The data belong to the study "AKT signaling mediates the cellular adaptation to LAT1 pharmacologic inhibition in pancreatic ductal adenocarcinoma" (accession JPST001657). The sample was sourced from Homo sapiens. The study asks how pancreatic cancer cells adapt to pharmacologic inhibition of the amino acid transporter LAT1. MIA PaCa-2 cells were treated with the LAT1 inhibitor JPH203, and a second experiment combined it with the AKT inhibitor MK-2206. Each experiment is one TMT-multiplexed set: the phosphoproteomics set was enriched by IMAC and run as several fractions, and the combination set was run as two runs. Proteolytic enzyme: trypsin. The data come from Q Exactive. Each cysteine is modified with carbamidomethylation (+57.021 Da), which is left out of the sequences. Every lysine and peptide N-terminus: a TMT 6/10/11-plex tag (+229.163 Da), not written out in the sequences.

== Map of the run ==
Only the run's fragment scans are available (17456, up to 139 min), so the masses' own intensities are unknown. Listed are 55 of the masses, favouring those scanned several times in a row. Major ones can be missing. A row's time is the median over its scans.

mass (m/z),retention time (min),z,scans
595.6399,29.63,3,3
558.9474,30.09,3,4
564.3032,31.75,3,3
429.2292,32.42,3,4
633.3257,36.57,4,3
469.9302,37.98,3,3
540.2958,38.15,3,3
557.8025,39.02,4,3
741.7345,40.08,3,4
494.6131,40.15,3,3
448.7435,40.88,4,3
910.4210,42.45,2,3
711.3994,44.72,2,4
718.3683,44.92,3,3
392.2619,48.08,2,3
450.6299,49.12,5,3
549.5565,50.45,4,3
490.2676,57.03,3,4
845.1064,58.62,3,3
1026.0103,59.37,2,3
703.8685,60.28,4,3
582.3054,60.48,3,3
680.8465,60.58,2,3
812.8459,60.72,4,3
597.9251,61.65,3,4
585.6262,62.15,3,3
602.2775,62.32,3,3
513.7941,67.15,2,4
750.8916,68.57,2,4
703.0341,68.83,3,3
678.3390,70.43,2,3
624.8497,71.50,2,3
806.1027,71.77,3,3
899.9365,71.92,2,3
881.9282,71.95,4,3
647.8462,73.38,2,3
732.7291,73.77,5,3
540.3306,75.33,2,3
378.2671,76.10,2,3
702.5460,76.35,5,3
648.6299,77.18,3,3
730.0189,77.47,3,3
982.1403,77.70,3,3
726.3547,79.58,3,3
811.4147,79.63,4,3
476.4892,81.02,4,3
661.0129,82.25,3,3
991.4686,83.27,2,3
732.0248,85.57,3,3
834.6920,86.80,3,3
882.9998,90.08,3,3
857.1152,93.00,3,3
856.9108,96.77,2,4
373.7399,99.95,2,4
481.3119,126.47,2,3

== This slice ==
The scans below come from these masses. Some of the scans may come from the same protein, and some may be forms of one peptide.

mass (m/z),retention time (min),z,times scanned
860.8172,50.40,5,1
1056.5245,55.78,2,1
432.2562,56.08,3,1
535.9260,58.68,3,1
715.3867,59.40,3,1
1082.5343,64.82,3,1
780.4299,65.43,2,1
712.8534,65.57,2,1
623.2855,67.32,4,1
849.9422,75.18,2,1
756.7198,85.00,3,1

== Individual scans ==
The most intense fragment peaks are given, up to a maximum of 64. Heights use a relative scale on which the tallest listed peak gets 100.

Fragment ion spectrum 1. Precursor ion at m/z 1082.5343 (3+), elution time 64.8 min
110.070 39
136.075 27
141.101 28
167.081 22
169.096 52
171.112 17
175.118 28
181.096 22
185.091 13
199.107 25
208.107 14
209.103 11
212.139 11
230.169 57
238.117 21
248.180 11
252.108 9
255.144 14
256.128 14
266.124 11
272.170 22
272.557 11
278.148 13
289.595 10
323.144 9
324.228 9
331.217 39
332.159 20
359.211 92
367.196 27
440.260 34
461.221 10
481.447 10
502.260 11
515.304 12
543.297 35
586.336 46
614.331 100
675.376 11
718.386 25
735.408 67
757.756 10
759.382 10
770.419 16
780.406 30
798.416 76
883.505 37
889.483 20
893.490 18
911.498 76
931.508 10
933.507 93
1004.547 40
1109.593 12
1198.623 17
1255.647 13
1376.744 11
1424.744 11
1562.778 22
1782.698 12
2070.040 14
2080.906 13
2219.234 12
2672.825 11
What each peak is: 175.118: y1, 272.170: y2, 440.260: y4, 735.408: y7, 933.507: y9, 1004.547: y10, 1198.623: y12, 1255.647: y13, 359.211: b1, 543.297: b3, 614.331: b4, 798.416: b6, 911.498: b7, 1109.593: b9, 255.144: y2-NH3, 718.386: y7-NH3, 780.406: b6-H2O, 893.490: b7-H2O, 331.217: a1, 515.304: a3, 586.336: a4, 770.419: a6, 883.505: a7, 141.101: int. AP-CO, 167.081: int. PS-H2O, 169.096: int. AP, 171.112: int. PT-CO, 181.096: int. PT-H2O, 185.091: int. PS, 199.107: int. PT, 209.103: int. HA, 238.117: int. PSA-H2O, 252.108: int. GGH, 256.128: int. PSA, 266.124: int. GHA, 323.144: int. AGGH, 332.159: int. PAY, 367.196: int. PTPA, 110.070: imm. H, 136.075: imm. Y, 230.169: cleaved tag
Likeliest peptide: EPSAPSIPTPAYQSS[+79.9663]PAGGHAPTPPTPAPR - uncertain, 50%; else EPSAPSIPTPAY[+79.9663]QSSPAGGHAPTPPTPAPR - outside chance, 15%; else EPSAPSIPTPAYQS[+79.9663]SPAGGHAPTPPTPAPR - outside chance, 15%; else EPSAPSIPT[+79.9663]PAYQSSPAGGHAPTPPTPAPR - outside chance, 5%
These differ only in where the modification sits.
From: Programmed cell death 6-interacting protein (PDCD6IP, Q8WUM4)

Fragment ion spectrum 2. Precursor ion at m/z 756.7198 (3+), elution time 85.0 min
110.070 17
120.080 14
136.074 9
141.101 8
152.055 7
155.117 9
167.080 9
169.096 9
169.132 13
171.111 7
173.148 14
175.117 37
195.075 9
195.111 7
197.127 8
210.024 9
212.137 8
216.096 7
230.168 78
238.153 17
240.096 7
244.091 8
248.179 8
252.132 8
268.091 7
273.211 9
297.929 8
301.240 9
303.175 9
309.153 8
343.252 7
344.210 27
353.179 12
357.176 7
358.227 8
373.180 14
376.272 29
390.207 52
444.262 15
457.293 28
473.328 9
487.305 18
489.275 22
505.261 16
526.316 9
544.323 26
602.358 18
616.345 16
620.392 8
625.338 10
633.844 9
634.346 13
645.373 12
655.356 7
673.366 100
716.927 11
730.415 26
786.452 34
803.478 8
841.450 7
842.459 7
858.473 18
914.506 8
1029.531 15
What each peak is: 175.117: y1, 303.175: y2, 390.207: y3, 489.275: y4, 602.358: y5, 730.415: y6, 858.473: y7, 344.210: b1, 457.293: b2, 544.323: b3, 673.366: b4, 786.452: b5, 914.506: b6, 1029.531: b7, 373.180: y3-NH3, 841.450: y7-NH3, 526.316: b3-H2O, 655.356: b4-H2O, 645.373: a4, 216.096: int. SQ, 244.091: int. QD, 357.176: int. LQD, 230.168: cleaved tag
Likeliest peptide: NLSELQDTS[+79.9663]LQQLVSQR - favoured, 65%; else NLSELQDT[+79.9663]SLQQLVSQR - outside chance, 35%
These differ only in where the modification sits.
From: Deoxynucleotidyltransferase terminal-interacting protein 2 (DNTTIP2, Q5QJE6)

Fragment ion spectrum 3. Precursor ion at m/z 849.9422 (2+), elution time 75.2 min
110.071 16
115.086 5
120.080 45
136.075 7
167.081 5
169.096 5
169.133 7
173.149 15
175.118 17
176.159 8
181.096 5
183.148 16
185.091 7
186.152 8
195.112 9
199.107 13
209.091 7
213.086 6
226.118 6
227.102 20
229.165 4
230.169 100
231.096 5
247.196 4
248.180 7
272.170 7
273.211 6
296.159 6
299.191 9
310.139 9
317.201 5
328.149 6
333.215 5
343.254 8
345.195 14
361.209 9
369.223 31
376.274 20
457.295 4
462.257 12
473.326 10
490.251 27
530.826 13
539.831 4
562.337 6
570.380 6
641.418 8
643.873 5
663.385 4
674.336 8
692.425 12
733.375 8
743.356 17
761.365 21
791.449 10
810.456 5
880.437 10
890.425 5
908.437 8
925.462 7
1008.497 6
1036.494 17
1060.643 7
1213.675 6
What each peak is: 376.274: y1, 562.337: y3, 663.385: y4, 317.201: b1, 1036.494: b6, 1008.497: a6, 136.075: imm. Y, 230.169: cleaved tag
Likeliest peptide: SISLY[+79.9663]YTGEK - uncertain, 40%; else SISLYY[+79.9663]TGEK - outside chance, 35%; else SIS[+79.9663]LYYTGEK - outside chance, 10%
These differ only in where the modification sits.
From: Nucleolin (NCL, P19338)

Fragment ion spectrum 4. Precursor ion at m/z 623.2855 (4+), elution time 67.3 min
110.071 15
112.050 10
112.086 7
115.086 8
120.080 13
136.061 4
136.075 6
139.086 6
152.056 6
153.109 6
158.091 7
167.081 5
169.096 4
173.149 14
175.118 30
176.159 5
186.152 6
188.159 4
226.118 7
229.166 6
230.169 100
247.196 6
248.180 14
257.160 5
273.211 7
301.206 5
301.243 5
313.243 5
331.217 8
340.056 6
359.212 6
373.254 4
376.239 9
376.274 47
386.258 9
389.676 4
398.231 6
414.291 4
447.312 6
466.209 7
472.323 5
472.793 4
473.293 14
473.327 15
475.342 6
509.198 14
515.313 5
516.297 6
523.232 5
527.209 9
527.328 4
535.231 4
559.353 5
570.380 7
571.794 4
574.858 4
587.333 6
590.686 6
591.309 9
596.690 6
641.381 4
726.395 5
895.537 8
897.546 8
What each peak is: no ion series assigned
Likeliest peptide: not identified

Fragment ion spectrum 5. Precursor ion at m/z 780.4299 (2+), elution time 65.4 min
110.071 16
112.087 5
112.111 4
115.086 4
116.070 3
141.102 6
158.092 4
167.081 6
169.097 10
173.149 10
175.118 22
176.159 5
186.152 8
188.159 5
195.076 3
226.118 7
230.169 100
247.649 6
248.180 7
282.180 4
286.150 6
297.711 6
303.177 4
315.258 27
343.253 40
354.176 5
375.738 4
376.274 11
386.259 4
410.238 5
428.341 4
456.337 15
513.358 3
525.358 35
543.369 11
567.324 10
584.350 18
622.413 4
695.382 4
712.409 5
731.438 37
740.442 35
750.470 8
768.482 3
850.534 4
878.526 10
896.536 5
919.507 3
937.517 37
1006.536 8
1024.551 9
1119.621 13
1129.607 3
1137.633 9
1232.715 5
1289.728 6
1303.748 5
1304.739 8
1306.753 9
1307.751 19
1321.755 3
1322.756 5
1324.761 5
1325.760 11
What each peak is: 175.118: y1, 303.177: y2, 584.350: y5, 712.409: y6, 937.517: y8, 343.253: b1, 456.337: b2, 158.092: y1-NH3, 286.150: y2-NH3, 567.324: y5-NH3, 695.382: y6-NH3, 1006.536: y9-H3PO4, 1119.621: y10-H3PO4, 525.358: b3-H3PO4, 622.413: b4-H3PO4, 750.470: b5-H3PO4, 878.526: b6-H3PO4, 315.258: a1, 428.341: a2, 731.438: precursor-H3PO4^2, 141.102: int. PA-CO, 169.097: int. PA, 226.118: int. PQ, 282.180: int. PAL, 354.176: int. PQQ, 410.238: int. QPAL, 112.087: imm. R-NH3, 230.169: cleaved tag
Likeliest peptide: LLS[+79.9663]PQQPALQR - secure, 99%
From: Myocyte-specific enhancer factor 2D (MEF2D, Q14814)

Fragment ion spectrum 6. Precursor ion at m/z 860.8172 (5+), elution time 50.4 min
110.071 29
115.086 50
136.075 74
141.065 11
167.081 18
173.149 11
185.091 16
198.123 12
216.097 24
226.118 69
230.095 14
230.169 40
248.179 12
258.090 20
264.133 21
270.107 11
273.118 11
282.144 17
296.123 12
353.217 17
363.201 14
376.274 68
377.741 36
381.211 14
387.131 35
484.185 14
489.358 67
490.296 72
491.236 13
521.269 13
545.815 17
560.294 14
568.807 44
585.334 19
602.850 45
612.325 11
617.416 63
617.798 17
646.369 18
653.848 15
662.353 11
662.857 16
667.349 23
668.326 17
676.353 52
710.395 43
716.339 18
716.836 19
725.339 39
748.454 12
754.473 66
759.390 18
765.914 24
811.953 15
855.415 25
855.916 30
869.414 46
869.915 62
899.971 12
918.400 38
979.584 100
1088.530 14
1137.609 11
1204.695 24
What each peak is: 376.274: y1, 489.358: y2, 617.416: y3, 754.473: y4, 377.741: y4^2, 979.584: y6, 490.296: y6^2, 1204.695: y8, 602.850: y8^2, 646.369: y9^2, 710.395: y11^2, 617.798: b8^2, 725.339: b10^2, 918.400: b13^2, 545.815: y7-NH3^2, 765.914: y12-NH3^2, 748.454: b4-H3PO4, 568.807: b8-H3PO4^2, 612.325: b9-H3PO4^2, 676.353: b10-H3PO4^2, 716.339: b10-H2O^2, 869.414: b13-H3PO4^2, 167.081: int. PS-H2O, 185.091: int. PS, 198.123: int. QP-CO, 216.097: int. SQ, 226.118: int. QP, 230.095: int. PC-CO, 258.090: int. PC, 264.133: int. PPS-H2O, 273.118: int. SQG, 282.144: int. PPS, 381.211: int. PPSV, 387.131: int. PCE, 484.185: int. PCEP, 491.236: int. QPQH, 110.071: imm. H, 136.075: imm. Y, 230.169: cleaved tag, 716.836: b10-H2O^2 13C, 869.915: b13-H3PO4^2 13C
Likeliest peptide: RRHS[+79.9663]SVSDSQPCEPPSVGTEYSQGASPQPQHQLK - uncertain, 45%; else RRHSS[+79.9663]VSDSQPCEPPSVGTEYSQGASPQPQHQLK - outside chance, 25%; else RRHSSVS[+79.9663]DSQPCEPPSVGTEYSQGASPQPQHQLK - outside chance, 20%
These differ only in where the modification sits.
From: Homeobox protein cut-like 1 (CUX1, P39880)

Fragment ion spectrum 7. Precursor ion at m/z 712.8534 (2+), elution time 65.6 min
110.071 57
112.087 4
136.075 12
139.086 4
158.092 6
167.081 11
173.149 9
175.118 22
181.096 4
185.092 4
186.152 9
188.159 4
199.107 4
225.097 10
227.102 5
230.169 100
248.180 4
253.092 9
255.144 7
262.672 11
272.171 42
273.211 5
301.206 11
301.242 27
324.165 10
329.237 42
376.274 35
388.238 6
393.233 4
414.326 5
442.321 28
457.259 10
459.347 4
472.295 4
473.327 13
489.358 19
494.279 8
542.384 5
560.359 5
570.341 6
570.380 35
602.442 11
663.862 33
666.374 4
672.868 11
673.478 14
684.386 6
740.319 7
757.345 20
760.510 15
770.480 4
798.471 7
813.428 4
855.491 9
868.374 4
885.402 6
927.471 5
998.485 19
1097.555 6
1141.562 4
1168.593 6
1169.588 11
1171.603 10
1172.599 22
What each peak is: 175.118: y1, 272.171: y2, 329.237: b1, 442.321: b2, 570.380: b3, 798.471: b5, 855.491: b6, 158.092: y1-NH3, 255.144: y2-NH3, 757.345: y7-H3PO4, 885.402: y8-H3PO4, 998.485: y9-H3PO4, 301.242: a1, 414.326: a2, 542.384: a3, 770.480: a5, 663.862: precursor-H3PO4^2, 112.087: imm. R-NH3, 230.169: cleaved tag
Likeliest peptide: VIQPMGMS[+79.9663]PR - secure, 99%
From: Chaperone Ric-8A (RIC8A, Q9NPQ8)

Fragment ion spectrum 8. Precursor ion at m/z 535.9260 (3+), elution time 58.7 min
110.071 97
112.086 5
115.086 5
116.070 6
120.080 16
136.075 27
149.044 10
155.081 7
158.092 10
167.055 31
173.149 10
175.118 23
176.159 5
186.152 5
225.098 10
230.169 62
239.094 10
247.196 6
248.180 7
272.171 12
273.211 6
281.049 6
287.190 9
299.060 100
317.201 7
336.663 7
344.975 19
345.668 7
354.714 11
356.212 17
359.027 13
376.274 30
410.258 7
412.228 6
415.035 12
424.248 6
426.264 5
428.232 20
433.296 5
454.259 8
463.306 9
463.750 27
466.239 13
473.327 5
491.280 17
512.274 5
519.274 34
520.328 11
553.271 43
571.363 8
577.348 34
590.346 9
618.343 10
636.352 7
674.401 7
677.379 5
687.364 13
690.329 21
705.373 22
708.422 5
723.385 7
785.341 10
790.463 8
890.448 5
What each peak is: 175.118: y1, 466.239: y4, 553.271: y5, 690.329: y6, 345.668: y6^2, 890.448: y8, 287.190: b1, 158.092: y1-NH3, 336.663: y6-H2O^2, 356.212: b2-H3PO4, 519.274: b3-H3PO4, 618.343: b4-H3PO4, 705.373: b5-H3PO4, 785.341: b5-H2O, 110.071: imm. H, 112.086: imm. R-NH3, 120.080: imm. F, 136.075: imm. Y, 230.169: cleaved tag
Likeliest peptide: GS[+79.9663]YVSIHSSGFR - secure, 99%
From: ATP-dependent RNA helicase DDX39A (DDX39A, O00148) (or a close relative)

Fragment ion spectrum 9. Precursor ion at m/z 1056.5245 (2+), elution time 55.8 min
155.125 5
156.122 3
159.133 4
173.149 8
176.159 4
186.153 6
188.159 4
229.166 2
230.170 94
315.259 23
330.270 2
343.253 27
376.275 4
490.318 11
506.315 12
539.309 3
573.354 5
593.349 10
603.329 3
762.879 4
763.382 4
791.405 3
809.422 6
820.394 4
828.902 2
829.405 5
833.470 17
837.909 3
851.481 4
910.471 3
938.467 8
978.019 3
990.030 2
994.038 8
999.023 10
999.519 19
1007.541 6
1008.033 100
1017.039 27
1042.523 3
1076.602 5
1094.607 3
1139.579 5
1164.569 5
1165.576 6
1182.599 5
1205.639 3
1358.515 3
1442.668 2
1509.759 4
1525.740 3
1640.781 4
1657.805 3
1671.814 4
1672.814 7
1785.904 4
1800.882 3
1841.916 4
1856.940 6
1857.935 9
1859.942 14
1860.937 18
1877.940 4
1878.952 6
What each peak is: 376.275: y1, 490.318: y2, 343.253: b1, 506.315: b2, 593.349: b3, 809.422: b5, 938.467: b6, 573.354: y3-H3PO4, 833.470: y5-H3PO4, 1076.602: y7-H3PO4, 1205.639: y8-H3PO4, 603.329: y8-H3PO4^2, 1671.814: y12-H3PO4, 791.405: b5-H2O, 1164.569: b8-NH3, 762.879: b11-H3PO4^2, 315.259: a1, 910.471: a6, 1007.541: precursor-H3PO4^2, 230.170: cleaved tag, 763.382: b11-H3PO4^2 13C, 1165.576: b8-NH3 13C, 1672.814: y12-H3PO4 13C
Likeliest peptide: LYSSEESRPYT[+79.9663]NK - favoured, 75%; else LYSSEES[+79.9663]RPYTNK - outside chance, 20%
These differ only in where the modification sits.
From: Cyclin-dependent kinase 13 (CDK13, Q14004)

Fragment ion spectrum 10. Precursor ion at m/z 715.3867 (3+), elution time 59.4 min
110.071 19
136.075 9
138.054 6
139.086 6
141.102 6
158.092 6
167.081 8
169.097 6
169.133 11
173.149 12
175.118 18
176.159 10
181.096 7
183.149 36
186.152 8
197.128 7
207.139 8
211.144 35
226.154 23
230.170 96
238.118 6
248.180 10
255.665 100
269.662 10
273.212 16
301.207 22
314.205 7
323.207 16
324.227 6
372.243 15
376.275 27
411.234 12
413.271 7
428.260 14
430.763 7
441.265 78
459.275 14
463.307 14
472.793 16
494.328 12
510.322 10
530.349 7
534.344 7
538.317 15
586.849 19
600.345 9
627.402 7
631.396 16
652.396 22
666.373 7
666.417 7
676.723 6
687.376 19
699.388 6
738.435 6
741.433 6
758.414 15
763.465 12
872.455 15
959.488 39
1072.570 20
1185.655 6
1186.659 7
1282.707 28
What each peak is: 376.275: y1, 463.307: y2, 534.344: y3, 631.396: y4, 472.793: b4^2, 586.849: b6^2, 1072.570: precursor^2, 230.170: cleaved tag
Likeliest peptide: DKIELDSSS[+79.9663]PASK - uncertain, 60%; else DKIELDS[+79.9663]SSPASK - outside chance, 15%; else DKIELDSS[+79.9663]SPASK - outside chance, 10%
These differ only in where the modification sits.
From: Cyclin-dependent kinase 2-interacting protein (CINP, Q9BW66)

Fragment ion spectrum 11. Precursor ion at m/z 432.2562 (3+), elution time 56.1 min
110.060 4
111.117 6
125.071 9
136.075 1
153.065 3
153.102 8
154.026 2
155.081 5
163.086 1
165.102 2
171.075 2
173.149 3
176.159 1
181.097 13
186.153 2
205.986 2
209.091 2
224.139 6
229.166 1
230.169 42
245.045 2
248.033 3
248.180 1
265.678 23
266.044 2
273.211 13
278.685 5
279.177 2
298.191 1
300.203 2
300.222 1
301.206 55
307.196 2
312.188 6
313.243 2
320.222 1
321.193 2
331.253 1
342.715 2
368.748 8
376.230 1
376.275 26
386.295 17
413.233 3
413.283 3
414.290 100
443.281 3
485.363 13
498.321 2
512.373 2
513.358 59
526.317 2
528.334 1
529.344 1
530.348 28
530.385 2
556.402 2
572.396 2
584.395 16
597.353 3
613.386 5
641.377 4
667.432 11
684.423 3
What each peak is: 376.275: y1, 530.348: y3, 265.678: y3^2, 301.206: b1, 414.290: b2, 513.358: b3, 584.395: b4, 613.386: y4-H3PO4, 307.196: y4-H3PO4^2, 684.423: y5-H3PO4, 342.715: y5-H3PO4^2, 667.432: b5-H3PO4, 273.211: a1, 386.295: a2, 485.363: a3, 556.402: a4, 155.081: int. PG, 230.169: cleaved tag
Likeliest peptide: ALVAT[+79.9663]PGK - secure, 99%
From: Nucleolin (NCL, P19338)

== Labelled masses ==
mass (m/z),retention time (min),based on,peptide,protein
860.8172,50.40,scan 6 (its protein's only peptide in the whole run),RRHS[+79.9663]SVSDSQPCEPPSVGTEYSQGASPQPQHQLK (site uncertain),CUX1 (rests on one peptide)
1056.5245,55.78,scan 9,LYSSEESRPYT[+79.9663]NK (site uncertain),CDK13
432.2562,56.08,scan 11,ALVAT[+79.9663]PGK,NCL
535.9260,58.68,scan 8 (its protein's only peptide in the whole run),GS[+79.9663]YVSIHSSGFR,DDX39A (or a close relative) (rests on one peptide)
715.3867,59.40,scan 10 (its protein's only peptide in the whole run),DKIELDSSS[+79.9663]PASK (site uncertain),CINP (rests on one peptide)
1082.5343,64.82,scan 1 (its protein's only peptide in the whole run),EPSAPSIPTPAYQSS[+79.9663]PAGGHAPTPPTPAPR (site uncertain),PDCD6IP (rests on one peptide)
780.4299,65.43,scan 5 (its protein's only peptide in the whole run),LLS[+79.9663]PQQPALQR,MEF2D (rests on one peptide)
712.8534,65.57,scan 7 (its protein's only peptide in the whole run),VIQPMGMS[+79.9663]PR,RIC8A (rests on one peptide)
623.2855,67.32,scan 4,unknown,-
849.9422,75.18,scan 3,SISLY[+79.9663]YTGEK (site uncertain),NCL
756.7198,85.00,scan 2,NLSELQDTS[+79.9663]LQQLVSQR (site uncertain),DNTTIP2

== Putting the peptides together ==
- Scans 3 and 11: 2 peptides of Nucleolin (NCL, P19338). These scans cover residues 117-124 and 458-467 of its 710 residues.